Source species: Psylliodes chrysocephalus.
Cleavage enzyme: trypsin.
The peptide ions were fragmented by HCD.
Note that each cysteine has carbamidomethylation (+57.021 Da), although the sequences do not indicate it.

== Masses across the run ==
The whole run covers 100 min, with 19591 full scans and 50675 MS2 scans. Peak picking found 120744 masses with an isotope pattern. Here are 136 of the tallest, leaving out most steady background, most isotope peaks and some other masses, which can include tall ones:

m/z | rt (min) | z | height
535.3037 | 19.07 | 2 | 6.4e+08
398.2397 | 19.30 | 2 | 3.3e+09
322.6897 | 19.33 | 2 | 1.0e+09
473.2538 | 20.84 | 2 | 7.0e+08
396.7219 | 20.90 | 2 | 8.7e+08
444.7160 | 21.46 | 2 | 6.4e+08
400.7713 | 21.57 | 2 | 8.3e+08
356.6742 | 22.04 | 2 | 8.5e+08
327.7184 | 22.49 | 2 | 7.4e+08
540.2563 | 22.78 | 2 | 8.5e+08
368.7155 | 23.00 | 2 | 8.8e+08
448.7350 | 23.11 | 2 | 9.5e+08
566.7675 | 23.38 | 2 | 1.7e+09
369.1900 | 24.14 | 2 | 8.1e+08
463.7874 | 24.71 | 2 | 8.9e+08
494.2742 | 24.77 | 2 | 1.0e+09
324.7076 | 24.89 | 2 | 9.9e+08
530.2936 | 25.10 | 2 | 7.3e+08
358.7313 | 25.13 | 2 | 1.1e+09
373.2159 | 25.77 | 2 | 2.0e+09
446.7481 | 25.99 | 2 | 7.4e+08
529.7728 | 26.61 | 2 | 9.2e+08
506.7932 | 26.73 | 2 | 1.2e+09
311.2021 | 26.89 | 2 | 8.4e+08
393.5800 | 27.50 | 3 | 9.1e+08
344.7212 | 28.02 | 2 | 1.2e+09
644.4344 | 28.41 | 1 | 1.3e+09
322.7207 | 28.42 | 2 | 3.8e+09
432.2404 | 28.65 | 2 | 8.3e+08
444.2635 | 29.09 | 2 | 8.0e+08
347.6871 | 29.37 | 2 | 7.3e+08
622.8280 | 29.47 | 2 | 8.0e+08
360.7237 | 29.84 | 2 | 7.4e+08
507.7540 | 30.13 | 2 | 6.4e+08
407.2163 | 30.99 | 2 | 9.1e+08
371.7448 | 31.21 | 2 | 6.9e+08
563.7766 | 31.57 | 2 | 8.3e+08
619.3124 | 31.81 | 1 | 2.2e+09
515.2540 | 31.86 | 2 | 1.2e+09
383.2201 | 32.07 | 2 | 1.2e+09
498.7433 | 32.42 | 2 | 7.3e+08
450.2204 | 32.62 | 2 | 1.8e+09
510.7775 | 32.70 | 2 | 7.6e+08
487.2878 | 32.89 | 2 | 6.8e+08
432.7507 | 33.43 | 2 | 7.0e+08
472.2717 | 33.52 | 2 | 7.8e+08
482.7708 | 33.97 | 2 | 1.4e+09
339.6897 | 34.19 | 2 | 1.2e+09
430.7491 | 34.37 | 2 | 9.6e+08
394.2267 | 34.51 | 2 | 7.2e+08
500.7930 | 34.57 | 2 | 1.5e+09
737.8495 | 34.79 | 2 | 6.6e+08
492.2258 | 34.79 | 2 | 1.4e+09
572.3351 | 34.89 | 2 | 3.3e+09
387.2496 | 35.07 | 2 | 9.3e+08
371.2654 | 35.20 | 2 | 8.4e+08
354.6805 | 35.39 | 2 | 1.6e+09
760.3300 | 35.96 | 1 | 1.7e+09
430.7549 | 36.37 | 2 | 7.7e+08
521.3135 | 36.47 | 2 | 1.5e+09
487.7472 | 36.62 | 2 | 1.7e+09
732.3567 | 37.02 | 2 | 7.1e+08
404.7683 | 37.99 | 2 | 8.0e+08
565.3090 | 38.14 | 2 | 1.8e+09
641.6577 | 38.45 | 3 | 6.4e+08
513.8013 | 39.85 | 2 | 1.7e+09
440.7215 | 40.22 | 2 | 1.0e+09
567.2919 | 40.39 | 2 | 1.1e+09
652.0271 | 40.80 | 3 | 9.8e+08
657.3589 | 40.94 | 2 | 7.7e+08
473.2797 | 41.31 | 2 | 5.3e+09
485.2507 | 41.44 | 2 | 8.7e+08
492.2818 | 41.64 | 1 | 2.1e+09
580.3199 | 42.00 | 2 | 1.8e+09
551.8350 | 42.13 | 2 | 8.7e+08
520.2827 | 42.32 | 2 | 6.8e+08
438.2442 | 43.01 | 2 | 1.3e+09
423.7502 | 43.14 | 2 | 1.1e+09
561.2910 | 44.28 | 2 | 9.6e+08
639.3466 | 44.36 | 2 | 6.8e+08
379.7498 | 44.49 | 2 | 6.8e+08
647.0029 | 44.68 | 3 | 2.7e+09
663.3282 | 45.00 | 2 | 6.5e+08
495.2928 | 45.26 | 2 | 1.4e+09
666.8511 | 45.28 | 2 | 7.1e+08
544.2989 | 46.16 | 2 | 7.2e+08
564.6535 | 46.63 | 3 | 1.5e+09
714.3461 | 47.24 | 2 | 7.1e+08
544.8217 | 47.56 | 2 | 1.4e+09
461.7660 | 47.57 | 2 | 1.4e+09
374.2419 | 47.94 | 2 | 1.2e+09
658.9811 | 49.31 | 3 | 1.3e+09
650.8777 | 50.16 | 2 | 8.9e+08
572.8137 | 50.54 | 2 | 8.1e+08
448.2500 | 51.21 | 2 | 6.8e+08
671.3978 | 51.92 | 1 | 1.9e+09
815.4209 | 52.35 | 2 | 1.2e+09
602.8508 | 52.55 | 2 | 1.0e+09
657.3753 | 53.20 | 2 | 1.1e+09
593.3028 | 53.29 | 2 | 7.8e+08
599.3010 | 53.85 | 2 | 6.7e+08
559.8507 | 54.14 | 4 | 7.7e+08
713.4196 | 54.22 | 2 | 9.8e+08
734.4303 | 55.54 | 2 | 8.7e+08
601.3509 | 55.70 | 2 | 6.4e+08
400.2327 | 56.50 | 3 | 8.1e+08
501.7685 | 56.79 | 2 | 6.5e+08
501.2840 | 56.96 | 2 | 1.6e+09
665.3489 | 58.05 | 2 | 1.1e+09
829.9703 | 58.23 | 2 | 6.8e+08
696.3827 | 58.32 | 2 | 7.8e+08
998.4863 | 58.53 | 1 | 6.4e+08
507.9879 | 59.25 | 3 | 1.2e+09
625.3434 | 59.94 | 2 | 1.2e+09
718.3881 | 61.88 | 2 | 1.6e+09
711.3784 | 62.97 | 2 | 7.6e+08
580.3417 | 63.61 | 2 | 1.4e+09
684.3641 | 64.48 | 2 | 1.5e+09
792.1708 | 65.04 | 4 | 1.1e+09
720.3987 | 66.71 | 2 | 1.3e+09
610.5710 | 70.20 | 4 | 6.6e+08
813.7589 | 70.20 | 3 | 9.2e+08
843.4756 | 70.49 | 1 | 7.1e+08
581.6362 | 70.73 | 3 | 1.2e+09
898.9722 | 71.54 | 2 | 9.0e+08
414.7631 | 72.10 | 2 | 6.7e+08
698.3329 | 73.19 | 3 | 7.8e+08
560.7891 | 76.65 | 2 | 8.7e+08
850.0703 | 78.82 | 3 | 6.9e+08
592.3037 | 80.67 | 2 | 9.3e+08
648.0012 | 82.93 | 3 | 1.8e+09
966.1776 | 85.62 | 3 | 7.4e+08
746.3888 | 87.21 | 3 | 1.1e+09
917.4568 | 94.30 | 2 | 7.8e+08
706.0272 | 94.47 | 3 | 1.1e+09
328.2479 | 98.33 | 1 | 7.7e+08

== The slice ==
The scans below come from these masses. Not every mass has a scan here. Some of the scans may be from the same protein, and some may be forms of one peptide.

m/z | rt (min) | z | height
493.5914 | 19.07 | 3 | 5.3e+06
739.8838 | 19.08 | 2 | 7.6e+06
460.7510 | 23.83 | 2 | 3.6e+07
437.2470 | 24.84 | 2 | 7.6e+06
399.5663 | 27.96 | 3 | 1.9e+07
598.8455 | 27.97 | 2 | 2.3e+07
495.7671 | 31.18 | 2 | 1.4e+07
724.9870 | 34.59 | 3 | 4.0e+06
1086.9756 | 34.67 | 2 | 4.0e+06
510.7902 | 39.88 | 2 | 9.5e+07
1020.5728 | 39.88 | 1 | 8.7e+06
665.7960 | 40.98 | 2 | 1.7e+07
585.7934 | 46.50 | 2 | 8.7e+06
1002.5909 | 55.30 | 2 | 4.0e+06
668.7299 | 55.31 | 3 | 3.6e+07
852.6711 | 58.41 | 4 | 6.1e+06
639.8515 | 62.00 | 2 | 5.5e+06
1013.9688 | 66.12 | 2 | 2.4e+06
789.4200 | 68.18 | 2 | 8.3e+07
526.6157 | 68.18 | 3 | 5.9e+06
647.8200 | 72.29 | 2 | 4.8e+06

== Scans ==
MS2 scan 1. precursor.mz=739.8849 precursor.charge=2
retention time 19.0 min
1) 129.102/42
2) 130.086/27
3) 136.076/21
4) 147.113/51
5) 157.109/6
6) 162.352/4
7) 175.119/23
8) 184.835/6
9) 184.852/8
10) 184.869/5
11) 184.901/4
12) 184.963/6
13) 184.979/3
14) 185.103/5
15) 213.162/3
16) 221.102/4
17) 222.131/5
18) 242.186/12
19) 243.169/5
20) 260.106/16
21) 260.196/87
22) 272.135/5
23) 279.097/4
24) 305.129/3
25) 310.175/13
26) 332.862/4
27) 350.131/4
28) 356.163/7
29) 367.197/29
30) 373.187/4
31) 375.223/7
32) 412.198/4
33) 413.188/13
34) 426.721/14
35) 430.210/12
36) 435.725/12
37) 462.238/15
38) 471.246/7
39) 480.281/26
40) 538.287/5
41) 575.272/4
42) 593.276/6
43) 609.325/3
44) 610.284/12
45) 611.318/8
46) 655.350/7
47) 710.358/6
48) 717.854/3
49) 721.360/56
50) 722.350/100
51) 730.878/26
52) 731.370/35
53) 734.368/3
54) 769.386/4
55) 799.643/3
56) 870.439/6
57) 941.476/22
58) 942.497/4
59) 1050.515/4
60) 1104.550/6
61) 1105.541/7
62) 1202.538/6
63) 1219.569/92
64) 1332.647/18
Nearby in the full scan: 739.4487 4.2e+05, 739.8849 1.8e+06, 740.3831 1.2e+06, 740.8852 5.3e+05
Annotation: 147.11 (y1 +K); 260.20 (y2 +L); 375.22 (y3 +D); 538.29 (y4 +Y); 609.33 (y5 +A); 462.24 (y8++ +VNT); 655.35 (b6); 769.39 (b7 +N); 870.44 (b8 +T); 435.73 (b8++); 941.48 (b9 +A); 471.25 (b9++); 1104.55 (b10 +Y); 1219.57 (b11 +D); 610.28 (b11++); 1332.65 (b12 +L); 129.10 (y1-H2O); 130.09 (y1-NH3); 242.19 (y2-H2O); 243.17 (y2-NH3); 426.72 (b8-H2O++); 1202.54 (b11-NH3); 730.88 (precursor-H2O++); 731.37 (precursor-NH3++); 279.10 (int(YD)); 350.13 (int(AYD)); 136.08 (immonium Y)
Possible peptides:
1. RPSNTVNTAYDLK	very strong, 99%
From: glutathione transferase (PSYICH_LOCUS2917, A0A9P0CLF4)

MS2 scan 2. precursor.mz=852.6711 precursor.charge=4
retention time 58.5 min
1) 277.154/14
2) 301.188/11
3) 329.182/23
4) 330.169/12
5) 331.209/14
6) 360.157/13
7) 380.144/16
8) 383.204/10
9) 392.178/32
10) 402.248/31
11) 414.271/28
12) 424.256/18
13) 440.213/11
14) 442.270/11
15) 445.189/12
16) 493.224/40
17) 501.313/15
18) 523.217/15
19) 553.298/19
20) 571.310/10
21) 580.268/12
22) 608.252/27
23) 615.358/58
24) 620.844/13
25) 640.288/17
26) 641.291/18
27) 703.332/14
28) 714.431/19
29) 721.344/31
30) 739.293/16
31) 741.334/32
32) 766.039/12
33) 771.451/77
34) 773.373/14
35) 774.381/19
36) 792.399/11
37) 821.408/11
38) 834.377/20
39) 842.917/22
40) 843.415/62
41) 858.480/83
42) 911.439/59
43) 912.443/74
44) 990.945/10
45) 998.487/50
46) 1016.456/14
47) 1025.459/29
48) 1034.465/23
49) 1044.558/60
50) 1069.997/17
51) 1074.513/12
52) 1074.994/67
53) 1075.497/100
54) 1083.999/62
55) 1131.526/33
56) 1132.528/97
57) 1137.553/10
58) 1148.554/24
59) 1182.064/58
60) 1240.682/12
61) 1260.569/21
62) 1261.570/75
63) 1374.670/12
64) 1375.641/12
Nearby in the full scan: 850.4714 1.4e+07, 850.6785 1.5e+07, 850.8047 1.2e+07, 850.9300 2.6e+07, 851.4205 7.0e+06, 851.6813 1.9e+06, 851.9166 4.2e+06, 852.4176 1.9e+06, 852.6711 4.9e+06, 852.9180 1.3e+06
Annotation: 331.21 (y3 +GVR); 402.25 (y4 +A); 501.31 (y5 +V); 615.36 (y6 +N); 714.43 (y7 +V); 771.45 (y8 +G); 858.48 (y9 +S); 1044.56 (y10 +W); 1240.68 (y12 +PV); 620.84 (y12++); 990.95 (b19++); 1034.47 (b20++ +S); 1084.00 (b21++ +V); 1132.53 (b22++ +P); 1182.06 (b23++ +V); 1025.46 (b20-H2O++); 1074.99 (b21-H2O++); 1075.50 (b21-H2O++ isotope)
Possible peptides:
1. LGCSTSSVHGWIIGEHGDSSVPVWSGVNVAGVR as its M+1 isotope	strong, 90%
From: L-lactate dehydrogenase (PSYICH_LOCUS1079, A0A9P0CBB3)

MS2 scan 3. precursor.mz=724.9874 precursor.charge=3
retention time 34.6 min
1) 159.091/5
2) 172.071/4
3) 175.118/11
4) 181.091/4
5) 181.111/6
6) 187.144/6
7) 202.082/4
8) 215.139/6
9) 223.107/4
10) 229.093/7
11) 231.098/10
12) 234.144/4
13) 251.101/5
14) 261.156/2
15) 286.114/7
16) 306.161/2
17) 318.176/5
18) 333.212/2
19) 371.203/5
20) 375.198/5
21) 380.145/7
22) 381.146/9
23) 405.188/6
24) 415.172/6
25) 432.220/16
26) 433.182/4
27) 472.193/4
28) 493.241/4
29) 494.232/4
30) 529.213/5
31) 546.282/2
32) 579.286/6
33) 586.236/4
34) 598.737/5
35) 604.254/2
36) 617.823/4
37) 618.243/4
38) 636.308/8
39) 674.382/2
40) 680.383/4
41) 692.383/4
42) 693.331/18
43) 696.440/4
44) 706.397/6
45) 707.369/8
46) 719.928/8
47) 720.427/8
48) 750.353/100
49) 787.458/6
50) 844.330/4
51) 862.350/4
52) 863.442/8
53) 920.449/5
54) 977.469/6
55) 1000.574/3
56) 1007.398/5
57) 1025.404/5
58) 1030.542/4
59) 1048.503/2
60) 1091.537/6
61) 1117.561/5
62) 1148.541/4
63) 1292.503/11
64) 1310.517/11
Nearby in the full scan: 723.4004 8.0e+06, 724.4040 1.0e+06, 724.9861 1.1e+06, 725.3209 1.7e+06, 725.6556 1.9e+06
Annotation: 261.16 (y3 +GGK); 318.18 (y4 +G); 375.20 (y5 +G); 432.22 (y6 +G); 579.29 (y7 +F); 636.31 (y8 +G); 693.33 (y9 +G); 750.35 (y10 +G); 863.44 (y11 +I); 920.45 (y12 +G); 977.47 (y13 +G); 1148.54 (y16 +GGG); 172.07 (b3 +GGG); 229.09 (b4 +G); 286.11 (b5 +G); 433.18 (b6 +F); 862.35 (b13); 1025.40 (b14 +Y); 1310.52 (b19); 415.17 (b6-H2O); 472.19 (b7-H2O); 529.21 (b8-H2O); 586.24 (b9-H2O); 844.33 (b13-H2O); 1007.40 (b14-H2O); 1292.50 (b19-H2O); 405.19 (a6); 202.08 (int(GGS))
Possible peptides:
1. GGGGGFGGGGGSGYGGGGGIGGGFGGGGGK	very strong, 99%
From: Uncharacterized protein (PSYICH_LOCUS6019, A0A9P0CS38)

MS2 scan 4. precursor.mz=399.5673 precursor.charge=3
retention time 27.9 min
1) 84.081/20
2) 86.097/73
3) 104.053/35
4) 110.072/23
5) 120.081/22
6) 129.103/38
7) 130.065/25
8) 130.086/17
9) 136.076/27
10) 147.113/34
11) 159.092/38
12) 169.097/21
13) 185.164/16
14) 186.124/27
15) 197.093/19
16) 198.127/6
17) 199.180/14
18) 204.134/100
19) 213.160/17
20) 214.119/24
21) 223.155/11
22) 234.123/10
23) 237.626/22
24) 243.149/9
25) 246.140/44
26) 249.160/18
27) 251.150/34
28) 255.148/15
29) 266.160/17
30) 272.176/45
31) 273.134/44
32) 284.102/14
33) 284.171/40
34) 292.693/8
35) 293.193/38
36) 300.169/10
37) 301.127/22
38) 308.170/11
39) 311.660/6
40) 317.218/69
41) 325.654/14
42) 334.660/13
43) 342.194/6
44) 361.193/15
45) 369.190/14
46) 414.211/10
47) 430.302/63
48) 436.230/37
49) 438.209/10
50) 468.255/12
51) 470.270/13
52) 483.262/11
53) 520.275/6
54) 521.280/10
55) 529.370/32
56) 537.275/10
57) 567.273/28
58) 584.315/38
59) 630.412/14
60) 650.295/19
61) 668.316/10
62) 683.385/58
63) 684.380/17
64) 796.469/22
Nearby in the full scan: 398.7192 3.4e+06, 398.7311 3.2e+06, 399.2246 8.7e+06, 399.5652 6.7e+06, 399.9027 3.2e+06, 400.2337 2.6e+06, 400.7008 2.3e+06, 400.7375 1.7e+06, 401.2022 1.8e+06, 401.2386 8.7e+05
Annotation: 147.11 (y1 +K); 204.13 (y2 +G); 317.22 (y3 +L); 430.30 (y4 +L); 529.37 (y5 +V); 630.41 (y6 +T); 251.15 (b2 +LH); 308.17 (b3 +G); 436.23 (b4 +Q); 567.27 (b5 +M); 668.32 (b6 +T); 334.66 (b6++); 129.10 (y1-H2O); 130.09 (y1-NH3); 186.12 (y2-H2O); 325.65 (b6-H2O++); 223.16 (a2); 185.16 (int(VL-CO)); 213.16 (int(VL)); 84.08 (immonium K-NH3); 86.10 (immonium L/I); 104.05 (immonium M); 110.07 (immonium H)
Possible peptides:
1. LHGQMTVLLGK	very strong, 99%
From: glutathione transferase (PSYICH_LOCUS2917, A0A9P0CLF4)

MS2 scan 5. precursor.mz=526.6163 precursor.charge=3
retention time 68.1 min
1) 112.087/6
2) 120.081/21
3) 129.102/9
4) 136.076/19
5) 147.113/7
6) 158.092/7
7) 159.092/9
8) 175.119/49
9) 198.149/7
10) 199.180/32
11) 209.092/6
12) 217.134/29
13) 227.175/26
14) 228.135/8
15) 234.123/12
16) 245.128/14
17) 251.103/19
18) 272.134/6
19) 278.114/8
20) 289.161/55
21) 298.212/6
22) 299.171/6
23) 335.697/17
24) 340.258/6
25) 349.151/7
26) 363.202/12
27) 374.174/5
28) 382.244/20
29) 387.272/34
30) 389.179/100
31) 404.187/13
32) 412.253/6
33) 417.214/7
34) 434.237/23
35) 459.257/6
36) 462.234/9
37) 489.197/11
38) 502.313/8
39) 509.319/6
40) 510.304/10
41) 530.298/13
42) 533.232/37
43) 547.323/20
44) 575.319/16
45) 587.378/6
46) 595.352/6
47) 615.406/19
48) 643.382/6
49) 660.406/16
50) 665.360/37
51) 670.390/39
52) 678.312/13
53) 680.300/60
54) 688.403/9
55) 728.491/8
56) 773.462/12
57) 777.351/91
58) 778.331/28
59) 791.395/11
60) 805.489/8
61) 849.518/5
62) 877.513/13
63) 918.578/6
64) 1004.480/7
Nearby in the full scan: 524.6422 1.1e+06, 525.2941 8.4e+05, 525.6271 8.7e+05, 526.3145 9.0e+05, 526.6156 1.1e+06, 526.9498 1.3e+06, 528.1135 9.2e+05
Annotation: 175.12 (y1 +R); 289.16 (y2 +N); 404.19 (y3 +D); 533.23 (y4 +E); 680.30 (y5 +F); 777.35 (y6 +P); 389.18 (y6++); 1004.48 (y9 +GGI); 227.18 (b2 +LL); 340.26 (b3 +L); 688.40 (b7); 158.09 (y1-NH3); 272.13 (y2-NH3); 670.39 (b7-H2O); 199.18 (a2); 660.41 (a7); 217.13 (int(PF-CO)); 228.14 (int(GGI)); 245.13 (int(PF)); 278.11 (int(YGG)); 298.21 (int(LLA)); 349.15 (int(AYGG)); 374.17 (int(PFE)); 489.20 (int(PFED)); 112.09 (immonium R-NH3); 120.08 (immonium F); 136.08 (immonium Y)
Possible peptides:
1. LLLAYGGIPFEDNR	very strong, 99%
From: glutathione transferase (PSYICH_LOCUS2917, A0A9P0CLF4)

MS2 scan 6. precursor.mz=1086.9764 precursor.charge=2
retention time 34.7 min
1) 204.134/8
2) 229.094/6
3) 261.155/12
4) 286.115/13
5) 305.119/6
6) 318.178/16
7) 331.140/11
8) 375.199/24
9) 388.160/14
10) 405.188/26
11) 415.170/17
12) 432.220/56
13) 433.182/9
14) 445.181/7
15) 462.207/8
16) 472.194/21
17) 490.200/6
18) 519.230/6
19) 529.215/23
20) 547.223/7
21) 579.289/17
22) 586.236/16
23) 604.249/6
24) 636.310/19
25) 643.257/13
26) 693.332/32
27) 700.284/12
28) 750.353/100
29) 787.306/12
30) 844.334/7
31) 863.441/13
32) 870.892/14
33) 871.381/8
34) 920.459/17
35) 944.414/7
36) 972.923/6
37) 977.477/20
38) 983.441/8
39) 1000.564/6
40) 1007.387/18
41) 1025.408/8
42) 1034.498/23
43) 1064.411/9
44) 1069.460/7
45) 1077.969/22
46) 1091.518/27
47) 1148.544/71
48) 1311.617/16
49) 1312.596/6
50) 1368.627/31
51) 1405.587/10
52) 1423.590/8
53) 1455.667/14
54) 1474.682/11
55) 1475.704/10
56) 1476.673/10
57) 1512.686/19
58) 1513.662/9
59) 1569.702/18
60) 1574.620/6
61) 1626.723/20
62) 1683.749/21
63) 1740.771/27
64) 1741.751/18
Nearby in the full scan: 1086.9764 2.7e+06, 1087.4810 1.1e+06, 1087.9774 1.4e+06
Same neutral mass as scan 3, in a different charge state and at about the same time. Recurring here: that scan's y7, y8, y9, y10, y11, y12, y13 and y16.
Annotation: 204.13 (y2 +GK); 261.16 (y3 +G); 318.18 (y4 +G); 375.20 (y5 +G); 432.22 (y6 +G); 579.29 (y7 +F); 636.31 (y8 +G); 693.33 (y9 +G); 750.35 (y10 +G); 863.44 (y11 +I); 920.46 (y12 +G); 977.48 (y13 +G); 1034.50 (y14 +G); 1091.52 (y15 +G); 1148.54 (y16 +G); 1311.62 (y17 +Y); 1368.63 (y18 +G); 1455.67 (y19 +S); 1512.69 (y20 +G); 1569.70 (y21 +G); 1626.72 (y22 +G); 1683.75 (y23 +G); 1740.77 (y24 +G); 870.89 (y24++); 944.41 (y25++ +F); 972.92 (y26++ +G); 229.09 (b4); 286.12 (b5 +G); 433.18 (b6 +F); 490.20 (b7 +G); 547.22 (b8 +G); 604.25 (b9 +G); 1025.41 (b14); 1423.59 (b20); 1741.75 (b24); 415.17 (b6-H2O); 472.19 (b7-H2O); 529.22 (b8-H2O); 586.24 (b9-H2O); 643.26 (b10-H2O); 700.28 (b11-H2O); 787.31 (b12-H2O); 844.33 (b13-H2O); 1007.39 (b14-H2O); 1064.41 (b15-H2O); 1405.59 (b20-H2O); 405.19 (a6); 462.21 (a7); 519.23 (a8); 1077.97 (precursor-H2O++)
Possible peptides:
1. GGGGGFGGGGGSGYGGGGGIGGGFGGGGGK	very strong, 99%
From: Uncharacterized protein (PSYICH_LOCUS6019, A0A9P0CS38)

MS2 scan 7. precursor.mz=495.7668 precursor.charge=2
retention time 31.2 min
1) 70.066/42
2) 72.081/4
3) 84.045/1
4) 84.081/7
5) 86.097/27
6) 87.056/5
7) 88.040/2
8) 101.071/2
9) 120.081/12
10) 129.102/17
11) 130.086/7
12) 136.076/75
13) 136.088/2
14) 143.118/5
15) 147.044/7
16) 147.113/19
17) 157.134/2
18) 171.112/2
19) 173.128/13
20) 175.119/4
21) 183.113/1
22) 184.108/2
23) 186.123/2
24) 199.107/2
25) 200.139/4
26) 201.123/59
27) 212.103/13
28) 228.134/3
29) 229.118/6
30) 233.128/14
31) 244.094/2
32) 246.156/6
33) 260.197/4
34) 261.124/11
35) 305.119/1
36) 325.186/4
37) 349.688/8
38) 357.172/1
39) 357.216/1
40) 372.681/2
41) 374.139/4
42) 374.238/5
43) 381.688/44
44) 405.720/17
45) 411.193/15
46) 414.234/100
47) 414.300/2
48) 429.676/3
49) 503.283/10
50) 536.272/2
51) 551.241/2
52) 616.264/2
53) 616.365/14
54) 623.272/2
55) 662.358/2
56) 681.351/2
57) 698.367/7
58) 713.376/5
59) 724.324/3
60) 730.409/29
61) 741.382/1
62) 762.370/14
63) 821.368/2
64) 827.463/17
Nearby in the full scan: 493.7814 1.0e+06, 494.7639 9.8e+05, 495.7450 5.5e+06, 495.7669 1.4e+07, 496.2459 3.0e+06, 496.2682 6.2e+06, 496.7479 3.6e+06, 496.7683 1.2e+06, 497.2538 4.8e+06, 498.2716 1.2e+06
Annotation: 147.11 (y1 +K); 260.20 (y2 +L); 374.24 (y3 +N); 503.28 (y4 +E); 616.37 (y5 +L); 730.41 (y6 +N); 827.46 (y7 +P); 414.23 (y7++); 261.12 (b2 +YP); 129.10 (y1-H2O); 130.09 (y1-NH3); 357.22 (y3-NH3); 713.38 (y6-NH3); 405.72 (y7-NH3++); 233.13 (a2); 184.11 (int(PN-CO)); 200.14 (int(NL-CO)); 212.10 (int(PN)); 228.13 (int(NL)); 244.09 (int(EN)); 325.19 (int(PNL)); 70.07 (immonium P); 84.05 (immonium E-H2O); 84.08 (immonium K-NH3); 86.10 (immonium L/I); 87.06 (immonium N); 136.08 (immonium Y)
Possible peptides:
1. YPNLENLK	very strong, 99%
From: glutathione transferase (PSYICH_LOCUS2917, A0A9P0CLF4)

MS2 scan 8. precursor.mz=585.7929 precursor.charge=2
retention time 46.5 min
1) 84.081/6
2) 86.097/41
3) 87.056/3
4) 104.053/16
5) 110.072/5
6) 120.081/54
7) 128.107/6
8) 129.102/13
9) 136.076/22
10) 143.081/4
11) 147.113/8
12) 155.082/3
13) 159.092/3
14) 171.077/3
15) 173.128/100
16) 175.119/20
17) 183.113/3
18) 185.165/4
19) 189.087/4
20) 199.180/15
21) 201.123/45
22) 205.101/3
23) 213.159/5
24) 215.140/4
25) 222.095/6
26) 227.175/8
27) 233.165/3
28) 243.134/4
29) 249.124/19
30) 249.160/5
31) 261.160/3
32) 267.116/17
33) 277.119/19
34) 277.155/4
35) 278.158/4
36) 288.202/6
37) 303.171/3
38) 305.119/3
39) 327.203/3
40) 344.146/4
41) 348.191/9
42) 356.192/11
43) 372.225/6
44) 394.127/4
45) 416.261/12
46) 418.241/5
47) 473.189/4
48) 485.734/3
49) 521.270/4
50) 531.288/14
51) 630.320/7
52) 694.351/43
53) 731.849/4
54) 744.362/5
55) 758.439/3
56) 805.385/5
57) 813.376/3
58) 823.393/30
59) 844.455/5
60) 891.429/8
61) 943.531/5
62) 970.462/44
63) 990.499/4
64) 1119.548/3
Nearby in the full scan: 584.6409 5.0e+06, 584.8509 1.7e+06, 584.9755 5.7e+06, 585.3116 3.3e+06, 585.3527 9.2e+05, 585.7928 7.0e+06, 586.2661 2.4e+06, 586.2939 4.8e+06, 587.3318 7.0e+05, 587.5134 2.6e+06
Annotation: 175.12 (y1 +R); 288.20 (y2 +L); 416.26 (y3 +Q); 531.29 (y4 +D); 694.35 (y5 +Y); 823.39 (y6 +E); 970.46 (y7 +F); 485.73 (y7++); 201.12 (b2 +SL); 348.19 (b3 +F); 805.39 (y6-H2O); 183.11 (b2-H2O); 173.13 (a2); 233.17 (int(LF-CO)); 249.12 (int(FE-CO)); 261.16 (int(LF)); 277.12 (int(FE)); 86.10 (immonium L/I); 120.08 (immonium F); 136.08 (immonium Y)
Possible peptides:
1. SLFEYDQLR	very strong, 99%
From: Inositol polyphosphate-related phosphatase domain-containing protein (PSYICH_LOCUS587, A0A9P0CH28)

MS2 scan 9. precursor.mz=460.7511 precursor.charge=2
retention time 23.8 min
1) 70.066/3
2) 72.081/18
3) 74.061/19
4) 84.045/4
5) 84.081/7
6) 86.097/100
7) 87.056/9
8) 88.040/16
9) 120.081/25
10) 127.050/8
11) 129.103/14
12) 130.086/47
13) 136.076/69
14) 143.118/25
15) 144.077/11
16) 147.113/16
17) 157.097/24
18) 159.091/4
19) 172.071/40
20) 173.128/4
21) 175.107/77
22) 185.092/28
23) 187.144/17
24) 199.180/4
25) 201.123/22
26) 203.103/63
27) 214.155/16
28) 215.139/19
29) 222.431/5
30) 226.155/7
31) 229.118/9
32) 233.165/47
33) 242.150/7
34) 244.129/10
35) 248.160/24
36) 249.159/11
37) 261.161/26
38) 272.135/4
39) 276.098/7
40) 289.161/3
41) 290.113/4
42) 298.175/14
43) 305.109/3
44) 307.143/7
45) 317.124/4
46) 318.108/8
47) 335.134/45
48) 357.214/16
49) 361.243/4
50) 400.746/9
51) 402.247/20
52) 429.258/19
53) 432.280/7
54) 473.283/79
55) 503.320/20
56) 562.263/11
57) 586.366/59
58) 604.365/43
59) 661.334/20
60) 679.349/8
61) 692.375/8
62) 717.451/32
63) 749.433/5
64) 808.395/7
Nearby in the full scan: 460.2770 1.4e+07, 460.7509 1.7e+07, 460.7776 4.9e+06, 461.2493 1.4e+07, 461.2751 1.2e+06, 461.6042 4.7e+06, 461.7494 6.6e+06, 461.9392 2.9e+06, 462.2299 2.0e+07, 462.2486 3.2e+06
Annotation: 289.16 (y2 +NR); 402.25 (y3 +L); 473.28 (y4 +A); 586.37 (y5 +I); 749.43 (y6 +Y); 172.07 (b2 +NG); 335.13 (b3 +Y); 272.14 (y2-NH3); 317.12 (b3-H2O); 318.11 (b3-NH3); 87.06 (a1); 144.08 (a2); 307.14 (a3); 86.10 (immonium L/I); 136.08 (immonium Y)
Possible peptides:
1. NGYIALNR	moderate, 65%
2. NGYIAINR	very weak, 35%
Mass alone cannot separate the I and L versions.
From: glutathione transferase (PSYICH_LOCUS2917, A0A9P0CLF4)

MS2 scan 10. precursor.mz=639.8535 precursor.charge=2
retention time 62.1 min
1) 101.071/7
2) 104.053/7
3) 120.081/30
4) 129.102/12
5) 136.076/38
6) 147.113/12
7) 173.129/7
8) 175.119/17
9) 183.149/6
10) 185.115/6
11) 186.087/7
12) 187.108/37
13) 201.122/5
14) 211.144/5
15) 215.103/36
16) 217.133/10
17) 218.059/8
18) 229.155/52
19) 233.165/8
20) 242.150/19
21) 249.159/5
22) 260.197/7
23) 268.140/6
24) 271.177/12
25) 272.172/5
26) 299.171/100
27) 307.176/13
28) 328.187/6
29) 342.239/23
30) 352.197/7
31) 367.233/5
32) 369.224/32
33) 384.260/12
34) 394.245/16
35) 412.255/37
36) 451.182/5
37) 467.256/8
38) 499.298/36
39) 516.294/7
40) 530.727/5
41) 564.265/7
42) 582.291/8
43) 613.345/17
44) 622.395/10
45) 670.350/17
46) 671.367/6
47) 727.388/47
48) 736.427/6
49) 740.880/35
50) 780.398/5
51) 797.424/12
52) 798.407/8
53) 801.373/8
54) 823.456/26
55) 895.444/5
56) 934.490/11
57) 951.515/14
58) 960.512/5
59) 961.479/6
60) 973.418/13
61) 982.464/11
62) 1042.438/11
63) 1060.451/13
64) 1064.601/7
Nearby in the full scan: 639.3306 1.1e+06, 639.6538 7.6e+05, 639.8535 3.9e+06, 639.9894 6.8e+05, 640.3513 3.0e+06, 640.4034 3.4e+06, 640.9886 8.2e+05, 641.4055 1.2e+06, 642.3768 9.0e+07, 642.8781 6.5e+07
Annotation: 147.11 (y1 +K); 260.20 (y2 +I); 736.43 (y6); 823.46 (y7 +S); 951.52 (y8 +Q); 1064.60 (y9 +I); 215.10 (b2 +DV); 328.19 (b3 +I); 129.10 (y1-H2O); 934.49 (y8-NH3); 467.26 (y8-H2O++); 187.11 (a2); 451.18 (int(SAYE)); 101.07 (immonium Q); 136.08 (immonium Y)
Possible peptides:
1. DVIQSAYEIIK	very strong, 99%
From: L-lactate dehydrogenase (PSYICH_LOCUS1079, A0A9P0CBB3)

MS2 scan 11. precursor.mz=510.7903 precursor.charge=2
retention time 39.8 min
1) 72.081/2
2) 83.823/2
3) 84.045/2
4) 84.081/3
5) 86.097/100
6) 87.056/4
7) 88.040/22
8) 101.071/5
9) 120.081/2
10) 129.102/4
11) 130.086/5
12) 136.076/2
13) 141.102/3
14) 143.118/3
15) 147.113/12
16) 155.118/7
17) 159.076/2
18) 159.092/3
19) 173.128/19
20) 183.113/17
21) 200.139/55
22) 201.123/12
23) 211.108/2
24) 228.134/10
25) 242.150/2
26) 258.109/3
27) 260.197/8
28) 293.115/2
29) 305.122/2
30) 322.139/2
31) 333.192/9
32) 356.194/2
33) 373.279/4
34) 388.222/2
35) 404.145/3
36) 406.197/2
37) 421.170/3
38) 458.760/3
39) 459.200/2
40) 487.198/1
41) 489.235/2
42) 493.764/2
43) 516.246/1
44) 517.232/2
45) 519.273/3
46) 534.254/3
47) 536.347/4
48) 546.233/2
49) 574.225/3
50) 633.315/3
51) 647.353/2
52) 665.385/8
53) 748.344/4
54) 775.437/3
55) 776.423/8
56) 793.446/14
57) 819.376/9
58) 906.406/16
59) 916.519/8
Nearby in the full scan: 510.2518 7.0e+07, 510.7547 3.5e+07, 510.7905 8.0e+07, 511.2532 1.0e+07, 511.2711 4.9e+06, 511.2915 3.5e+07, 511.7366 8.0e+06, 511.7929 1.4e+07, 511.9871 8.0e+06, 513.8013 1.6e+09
Annotation: 147.11 (y1 +K); 260.20 (y2 +L); 373.28 (y3 +L); 536.35 (y4 +Y); 665.39 (y5 +E); 333.19 (y5++); 793.45 (y6 +Q); 228.13 (b2 +NL); 356.19 (b3 +Q); 129.10 (y1-H2O); 130.09 (y1-NH3); 775.44 (y6-H2O); 776.42 (y6-NH3); 388.22 (y6-H2O++); 211.11 (b2-NH3); 87.06 (a1); 200.14 (a2); 242.15 (int(LQ)); 258.11 (int(QE)); 293.12 (int(EY)); 406.20 (int(EYL)); 421.17 (int(QEY)); 534.25 (int(LQEY)); 84.05 (immonium E-H2O); 84.08 (immonium K-NH3); 86.10 (immonium L/I); 101.07 (immonium Q); 136.08 (immonium Y)
Possible peptides:
1. NLQEYLLK	very strong, 99%
From: glutathione transferase (PSYICH_LOCUS2917, A0A9P0CLF4)
Apparently also in the isolation window: ISADNWWK (2+, m/z 510.25): 201.12 (b2); 519.27 (y3); 633.32 (y4); 748.34 (y5); 819.38 (y6); 906.41 (y7)

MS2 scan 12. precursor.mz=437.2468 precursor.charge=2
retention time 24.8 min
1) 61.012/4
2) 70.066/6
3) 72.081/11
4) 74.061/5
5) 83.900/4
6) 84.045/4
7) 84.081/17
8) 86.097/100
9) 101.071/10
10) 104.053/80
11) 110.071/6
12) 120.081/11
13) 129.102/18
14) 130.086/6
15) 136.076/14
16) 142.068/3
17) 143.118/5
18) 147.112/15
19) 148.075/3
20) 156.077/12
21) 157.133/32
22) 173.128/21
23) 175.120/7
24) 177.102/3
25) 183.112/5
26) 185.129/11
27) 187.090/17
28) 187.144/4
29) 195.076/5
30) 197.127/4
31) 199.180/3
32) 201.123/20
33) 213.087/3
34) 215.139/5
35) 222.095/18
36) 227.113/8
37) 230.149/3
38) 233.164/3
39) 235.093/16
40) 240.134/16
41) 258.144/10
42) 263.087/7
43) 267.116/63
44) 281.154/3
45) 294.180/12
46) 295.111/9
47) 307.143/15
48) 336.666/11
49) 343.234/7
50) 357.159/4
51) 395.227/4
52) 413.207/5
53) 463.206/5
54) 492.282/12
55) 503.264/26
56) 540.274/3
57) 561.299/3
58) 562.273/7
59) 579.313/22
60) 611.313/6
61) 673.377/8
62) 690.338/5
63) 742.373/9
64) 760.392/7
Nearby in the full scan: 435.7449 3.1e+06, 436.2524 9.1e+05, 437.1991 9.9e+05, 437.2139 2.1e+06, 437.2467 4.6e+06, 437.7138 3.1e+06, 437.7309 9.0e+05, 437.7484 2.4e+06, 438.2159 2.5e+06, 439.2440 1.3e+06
Annotation: 147.11 (y1 +K); 307.14 (y2 +C); 503.26 (y4 +PV); 201.12 (b2 +LS); 258.14 (b3 +G); 129.10 (y1-H2O); 130.09 (y1-NH3); 183.11 (b2-H2O); 240.13 (b3-H2O); 173.13 (a2); 230.15 (a3); 357.16 (int(PVC)); 70.07 (immonium P); 72.08 (immonium V); 84.08 (immonium K-NH3); 86.10 (immonium L/I)
Possible peptides:
1. LSGLPVCK	very strong, 99%
From: L-lactate dehydrogenase (PSYICH_LOCUS1079, A0A9P0CBB3)
Apparently also in the isolation window: MYSPTFK (2+, m/z 437.21): 294.18 (y2); 295.11 (b2); 395.23 (y3); 492.28 (y4); 579.31 (y5); 742.37 (y6)

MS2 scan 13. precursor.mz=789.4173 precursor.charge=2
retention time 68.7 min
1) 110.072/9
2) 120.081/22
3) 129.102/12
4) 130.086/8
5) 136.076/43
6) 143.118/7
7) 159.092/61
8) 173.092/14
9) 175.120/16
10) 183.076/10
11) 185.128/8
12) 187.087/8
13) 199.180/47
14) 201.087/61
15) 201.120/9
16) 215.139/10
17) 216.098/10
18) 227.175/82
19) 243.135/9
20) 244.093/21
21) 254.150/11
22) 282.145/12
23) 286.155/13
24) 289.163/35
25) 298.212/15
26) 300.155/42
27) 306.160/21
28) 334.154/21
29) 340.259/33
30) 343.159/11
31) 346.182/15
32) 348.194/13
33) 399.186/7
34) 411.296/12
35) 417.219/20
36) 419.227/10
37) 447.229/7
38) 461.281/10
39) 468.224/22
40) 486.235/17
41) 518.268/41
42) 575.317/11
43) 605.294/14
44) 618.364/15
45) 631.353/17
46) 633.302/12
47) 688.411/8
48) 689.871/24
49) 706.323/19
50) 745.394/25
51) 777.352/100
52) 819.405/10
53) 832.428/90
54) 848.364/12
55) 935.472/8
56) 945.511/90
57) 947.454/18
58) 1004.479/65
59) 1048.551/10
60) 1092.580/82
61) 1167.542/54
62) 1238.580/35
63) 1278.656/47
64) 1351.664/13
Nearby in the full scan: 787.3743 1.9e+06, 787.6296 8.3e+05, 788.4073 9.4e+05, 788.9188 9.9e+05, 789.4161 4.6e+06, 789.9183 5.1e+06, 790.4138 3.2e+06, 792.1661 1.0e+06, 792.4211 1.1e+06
The same neutral mass as scan 5, at another charge. The peaks in common include scan 5's b2, b3, y1, y2, y6 and y9.
Annotation: 175.12 (y1 +R); 289.16 (y2 +N); 777.35 (y6); 947.45 (y8 +GI); 1004.48 (y9 +G); 1167.54 (y10 +Y); 1238.58 (y11 +A); 1351.66 (y12 +L); 227.18 (b2 +LL); 340.26 (b3 +L); 411.30 (b4 +A); 199.18 (a2); 298.21 (int(LLA)); 348.19 (int(LAY)); 120.08 (immonium F); 136.08 (immonium Y)
Possible peptides:
1. LLLAYGGIPFEDNR	very strong, 99%
From: glutathione transferase (PSYICH_LOCUS2917, A0A9P0CLF4)

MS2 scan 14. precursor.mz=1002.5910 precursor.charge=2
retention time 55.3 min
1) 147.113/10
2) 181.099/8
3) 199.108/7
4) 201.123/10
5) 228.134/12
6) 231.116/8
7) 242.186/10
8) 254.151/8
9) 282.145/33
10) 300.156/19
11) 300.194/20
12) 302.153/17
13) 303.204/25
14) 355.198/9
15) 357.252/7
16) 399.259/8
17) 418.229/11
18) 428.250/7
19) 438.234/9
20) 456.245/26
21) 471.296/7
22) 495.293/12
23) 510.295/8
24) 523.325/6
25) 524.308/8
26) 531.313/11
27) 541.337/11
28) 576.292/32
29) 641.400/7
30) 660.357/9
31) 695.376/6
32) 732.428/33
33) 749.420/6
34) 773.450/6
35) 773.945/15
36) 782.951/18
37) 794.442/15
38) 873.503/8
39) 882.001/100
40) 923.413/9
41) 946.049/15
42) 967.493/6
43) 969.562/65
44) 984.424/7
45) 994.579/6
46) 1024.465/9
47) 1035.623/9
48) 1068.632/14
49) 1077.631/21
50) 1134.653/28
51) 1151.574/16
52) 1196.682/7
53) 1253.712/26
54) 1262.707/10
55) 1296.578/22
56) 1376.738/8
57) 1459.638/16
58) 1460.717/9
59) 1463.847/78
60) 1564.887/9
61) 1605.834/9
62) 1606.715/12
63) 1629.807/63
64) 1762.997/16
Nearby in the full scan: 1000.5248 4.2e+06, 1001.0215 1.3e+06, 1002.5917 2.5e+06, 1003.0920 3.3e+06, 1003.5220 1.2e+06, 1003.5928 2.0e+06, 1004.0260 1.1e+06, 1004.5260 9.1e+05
Annotation: 147.11 (y1 +K); 303.20 (y3 +GV); 418.23 (y4 +D); 531.31 (y5 +I); 660.36 (y6 +E); 969.56 (y9 +PVL); 1068.63 (y10 +V); 1196.68 (y11 +Q); 1253.71 (y12 +G); 1463.85 (y14 +PI); 732.43 (y14++); 1564.89 (y15 +T); 782.95 (y15++); 1763.00 (y17 +PT); 882.00 (y17++); 946.05 (y18++ +K); 242.19 (b2 +IK); 541.34 (b5 +PTT); 1035.62 (b10); 773.95 (y15-H2O++); 523.33 (b5-H2O); 524.31 (b5-NH3); 181.10 (int(PT-H2O)); 199.11 (int(PT)); 228.13 (int(QV)); 282.15 (int(PTT-H2O)); 300.16 (int(PTT)); 428.25 (int(KPTT)); 495.29 (int(PIGQV)); 510.30 (int(PTTPI))
Possible peptides:
1. IKPTTPIGQVPVLEIDGVK	very strong, 99%
From: glutathione transferase (PSYICH_LOCUS2917, A0A9P0CLF4)
Apparently also in the isolation window: VMAVNDNGAGPPLEGINPIK (2+, m/z 1003.52): 231.12 (b2); 302.15 (b3); 357.25 (y3); 471.30 (y4); 641.40 (y6); 1077.63 (y10); 1134.65 (y11); 1262.71 (y13); 1605.83 (y16)

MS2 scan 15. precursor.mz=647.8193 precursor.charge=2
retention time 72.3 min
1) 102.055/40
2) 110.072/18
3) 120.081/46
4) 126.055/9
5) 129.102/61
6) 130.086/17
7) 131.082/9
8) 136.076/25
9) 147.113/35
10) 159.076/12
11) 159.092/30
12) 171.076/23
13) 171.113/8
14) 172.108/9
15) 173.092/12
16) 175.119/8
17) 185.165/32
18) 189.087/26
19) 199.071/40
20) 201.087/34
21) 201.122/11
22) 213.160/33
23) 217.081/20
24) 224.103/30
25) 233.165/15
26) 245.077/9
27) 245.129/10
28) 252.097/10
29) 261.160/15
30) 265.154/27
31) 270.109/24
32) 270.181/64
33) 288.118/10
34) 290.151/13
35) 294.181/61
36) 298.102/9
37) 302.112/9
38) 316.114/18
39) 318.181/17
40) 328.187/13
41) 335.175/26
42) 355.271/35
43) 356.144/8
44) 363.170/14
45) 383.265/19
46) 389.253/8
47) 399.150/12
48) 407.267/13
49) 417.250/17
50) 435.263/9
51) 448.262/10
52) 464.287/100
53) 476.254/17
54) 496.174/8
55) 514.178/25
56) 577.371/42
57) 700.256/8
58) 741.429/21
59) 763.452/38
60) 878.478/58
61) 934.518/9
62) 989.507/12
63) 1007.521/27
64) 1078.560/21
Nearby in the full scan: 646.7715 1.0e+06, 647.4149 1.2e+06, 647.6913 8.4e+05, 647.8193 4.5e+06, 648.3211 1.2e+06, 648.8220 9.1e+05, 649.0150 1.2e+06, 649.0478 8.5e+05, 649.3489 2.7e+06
Annotation: 147.11 (y1 +K); 294.18 (y2 +F); 407.27 (y3 +L); 464.29 (y4 +G); 577.37 (y5 +I); 763.45 (y6 +W); 878.48 (y7 +D); 1007.52 (y8 +E); 1078.56 (y9 +A); 217.08 (b2 +ES); 288.12 (b3 +A); 129.10 (y1-H2O); 130.09 (y1-NH3); 389.25 (y3-H2O); 989.51 (y8-H2O); 199.07 (b2-H2O); 270.11 (b3-H2O); 399.15 (b4-H2O); 514.18 (b5-H2O); 700.26 (b6-H2O); 102.06 (a1); 189.09 (a2); 131.08 (int(SA-CO)); 159.08 (int(SA)); 171.11 (int(IG)); 173.09 (int(AE-CO)); 201.09 (int(AE)); 233.17 (int(LF-CO)); 245.08 (int(ED)); 261.16 (int(LF)); 298.10 (int(AED-H2O)); 302.11 (int(DW)); 316.11 (int(AED)); 318.18 (int(GLF)); 120.08 (immonium F); 159.09 (immonium W)
Possible peptides:
1. ESAEDWIGLFK	very strong, 99%
From: Inositol polyphosphate-related phosphatase domain-containing protein (PSYICH_LOCUS587, A0A9P0CH28)

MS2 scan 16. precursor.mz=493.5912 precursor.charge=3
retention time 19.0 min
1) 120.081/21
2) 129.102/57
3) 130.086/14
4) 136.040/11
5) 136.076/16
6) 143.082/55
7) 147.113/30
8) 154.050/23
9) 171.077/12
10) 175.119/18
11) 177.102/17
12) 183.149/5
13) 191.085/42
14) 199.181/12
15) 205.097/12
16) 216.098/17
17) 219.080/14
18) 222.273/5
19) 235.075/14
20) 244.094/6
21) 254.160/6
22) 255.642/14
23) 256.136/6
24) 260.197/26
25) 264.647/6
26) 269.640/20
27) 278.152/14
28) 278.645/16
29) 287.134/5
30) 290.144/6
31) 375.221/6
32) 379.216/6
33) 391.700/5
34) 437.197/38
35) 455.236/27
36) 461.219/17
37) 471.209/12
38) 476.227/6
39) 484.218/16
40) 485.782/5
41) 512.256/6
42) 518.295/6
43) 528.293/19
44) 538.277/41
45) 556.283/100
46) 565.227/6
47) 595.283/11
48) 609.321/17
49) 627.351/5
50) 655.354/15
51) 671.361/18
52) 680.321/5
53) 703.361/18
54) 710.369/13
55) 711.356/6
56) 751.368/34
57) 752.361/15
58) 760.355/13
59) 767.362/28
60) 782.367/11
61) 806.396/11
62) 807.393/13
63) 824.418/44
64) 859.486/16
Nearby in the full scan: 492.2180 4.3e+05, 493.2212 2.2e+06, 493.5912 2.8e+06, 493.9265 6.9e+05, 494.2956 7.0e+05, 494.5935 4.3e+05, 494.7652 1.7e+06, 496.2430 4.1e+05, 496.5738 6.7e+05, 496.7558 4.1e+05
The same neutral mass as scan 1, in a different charge state and at about the same time. Shared peaks include that scan's b6, y1, y2, y3, y4 and y5.
Annotation: 147.11 (y1 +K); 260.20 (y2 +L); 375.22 (y3 +D); 538.28 (y4 +Y); 609.32 (y5 +A); 710.37 (y6 +T); 824.42 (y7 +N); 254.16 (b2 +RP); 455.24 (b4 +SN); 556.28 (b5 +T); 278.65 (b5++); 655.35 (b6 +V); 129.10 (y1-H2O); 130.09 (y1-NH3); 806.40 (y7-H2O); 807.39 (y7-NH3); 269.64 (b5-H2O++); 752.36 (b7-NH3); 627.35 (a6); 287.13 (int(NTA)); 136.08 (immonium Y)
Possible peptides:
1. RPSNTVNTAYDLK	very strong, 99%
From: glutathione transferase (PSYICH_LOCUS2917, A0A9P0CLF4)

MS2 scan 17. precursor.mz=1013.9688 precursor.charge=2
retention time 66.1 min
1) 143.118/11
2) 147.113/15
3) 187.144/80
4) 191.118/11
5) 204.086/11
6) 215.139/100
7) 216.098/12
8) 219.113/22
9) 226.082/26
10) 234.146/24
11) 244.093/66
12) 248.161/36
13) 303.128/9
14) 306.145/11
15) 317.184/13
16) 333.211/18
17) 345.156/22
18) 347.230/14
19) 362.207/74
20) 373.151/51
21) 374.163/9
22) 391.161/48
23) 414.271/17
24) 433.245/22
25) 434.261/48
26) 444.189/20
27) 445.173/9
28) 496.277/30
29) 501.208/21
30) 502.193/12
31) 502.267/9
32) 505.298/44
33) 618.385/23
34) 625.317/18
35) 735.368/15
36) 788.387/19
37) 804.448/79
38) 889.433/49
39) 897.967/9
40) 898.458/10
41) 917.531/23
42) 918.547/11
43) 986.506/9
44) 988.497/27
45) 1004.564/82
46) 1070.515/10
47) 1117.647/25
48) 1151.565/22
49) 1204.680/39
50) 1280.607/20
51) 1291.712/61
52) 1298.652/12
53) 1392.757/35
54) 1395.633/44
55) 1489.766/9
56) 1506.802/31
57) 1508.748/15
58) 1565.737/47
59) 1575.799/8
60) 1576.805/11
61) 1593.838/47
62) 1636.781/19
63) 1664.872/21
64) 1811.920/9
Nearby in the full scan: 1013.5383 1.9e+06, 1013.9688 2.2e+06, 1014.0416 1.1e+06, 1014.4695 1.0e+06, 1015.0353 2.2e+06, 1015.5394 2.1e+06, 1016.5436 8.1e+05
Annotation: 147.11 (y1 +K); 234.15 (y2 +S); 333.21 (y3 +V); 496.28 (y4 +Y); 625.32 (y5 +E); 788.39 (y6 +Y); 889.43 (y7 +T); 988.50 (y8 +V); 1151.57 (y9 +Y); 1280.61 (y10 +E); 1395.63 (y11 +D); 1565.74 (y13 +GL); 1636.78 (y14 +A); 244.09 (b2 +EN); 391.16 (b3 +F); 226.08 (b2-H2O); 373.15 (b3-H2O); 444.19 (b4-H2O); 445.17 (b4-NH3); 501.21 (b5-H2O); 502.19 (b5-NH3); 216.10 (a2)
Possible peptides:
1. ENFAGLDEYVTYEYVSK	very strong, 99%
From: Inositol polyphosphate-related phosphatase domain-containing protein (PSYICH_LOCUS587, A0A9P0CH28)

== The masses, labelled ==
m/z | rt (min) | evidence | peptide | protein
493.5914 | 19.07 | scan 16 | RPSNTVNTAYDLK | glutathione transferase (A0A9P0CLF4)
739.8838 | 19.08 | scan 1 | RPSNTVNTAYDLK | glutathione transferase (A0A9P0CLF4)
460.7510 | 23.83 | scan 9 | NGYIALNR (I or L uncertain) | glutathione transferase (A0A9P0CLF4)
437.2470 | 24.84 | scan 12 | LSGLPVCK | L-lactate dehydrogenase (A0A9P0CBB3)
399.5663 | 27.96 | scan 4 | LHGQMTVLLGK | glutathione transferase (A0A9P0CLF4)
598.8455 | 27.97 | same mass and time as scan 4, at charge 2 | LHGQMTVLLGK | glutathione transferase (A0A9P0CLF4)
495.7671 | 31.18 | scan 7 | YPNLENLK | glutathione transferase (A0A9P0CLF4)
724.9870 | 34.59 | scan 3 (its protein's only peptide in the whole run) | GGGGGFGGGGGSGYGGGGGIGGGFGGGGGK | Uncharacterized protein (A0A9P0CS38) (rests on one peptide)
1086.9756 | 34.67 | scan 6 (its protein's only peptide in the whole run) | GGGGGFGGGGGSGYGGGGGIGGGFGGGGGK | Uncharacterized protein (A0A9P0CS38) (rests on one peptide)
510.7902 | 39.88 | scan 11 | NLQEYLLK | glutathione transferase (A0A9P0CLF4)
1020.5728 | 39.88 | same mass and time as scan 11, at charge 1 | NLQEYLLK | glutathione transferase (A0A9P0CLF4)
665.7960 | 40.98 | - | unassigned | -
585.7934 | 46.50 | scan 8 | SLFEYDQLR | Inositol polyphosphate-related phosphatase domain-containing protein (A0A9P0CH28)
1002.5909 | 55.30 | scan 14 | IKPTTPIGQVPVLEIDGVK | glutathione transferase (A0A9P0CLF4)
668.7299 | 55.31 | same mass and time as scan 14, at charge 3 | IKPTTPIGQVPVLEIDGVK | glutathione transferase (A0A9P0CLF4)
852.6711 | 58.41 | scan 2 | LGCSTSSVHGWIIGEHGDSSVPVWSGVNVAGVR as its M+1 isotope | L-lactate dehydrogenase (A0A9P0CBB3)
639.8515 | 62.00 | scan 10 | DVIQSAYEIIK | L-lactate dehydrogenase (A0A9P0CBB3)
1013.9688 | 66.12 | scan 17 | ENFAGLDEYVTYEYVSK | Inositol polyphosphate-related phosphatase domain-containing protein (A0A9P0CH28)
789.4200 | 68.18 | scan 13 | LLLAYGGIPFEDNR | glutathione transferase (A0A9P0CLF4)
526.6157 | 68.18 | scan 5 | LLLAYGGIPFEDNR | glutathione transferase (A0A9P0CLF4)
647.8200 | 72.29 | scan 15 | ESAEDWIGLFK | Inositol polyphosphate-related phosphatase domain-containing protein (A0A9P0CH28)

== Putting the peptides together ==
- Scans 1, 4, 5, 7, 9, 11, 13, 14 and 16: 7 peptides of glutathione transferase (PSYICH_LOCUS2917, A0A9P0CLF4). These scans cover residues 21-34, 43-61, 122-132, 140-147, 175-182 and 190-210 of its 213 residues.
- Scans 2, 10 and 12: 3 peptides of L-lactate dehydrogenase (PSYICH_LOCUS1079, A0A9P0CBB3). These scans cover residues 150-157, 178-210 and 233-243 of its 338 residues.
- Scans 8, 15 and 17: 3 peptides of Inositol polyphosphate-related phosphatase domain-containing protein (PSYICH_LOCUS587, A0A9P0CH28). These scans cover residues 210-218 and 357-384 of its 450 residues.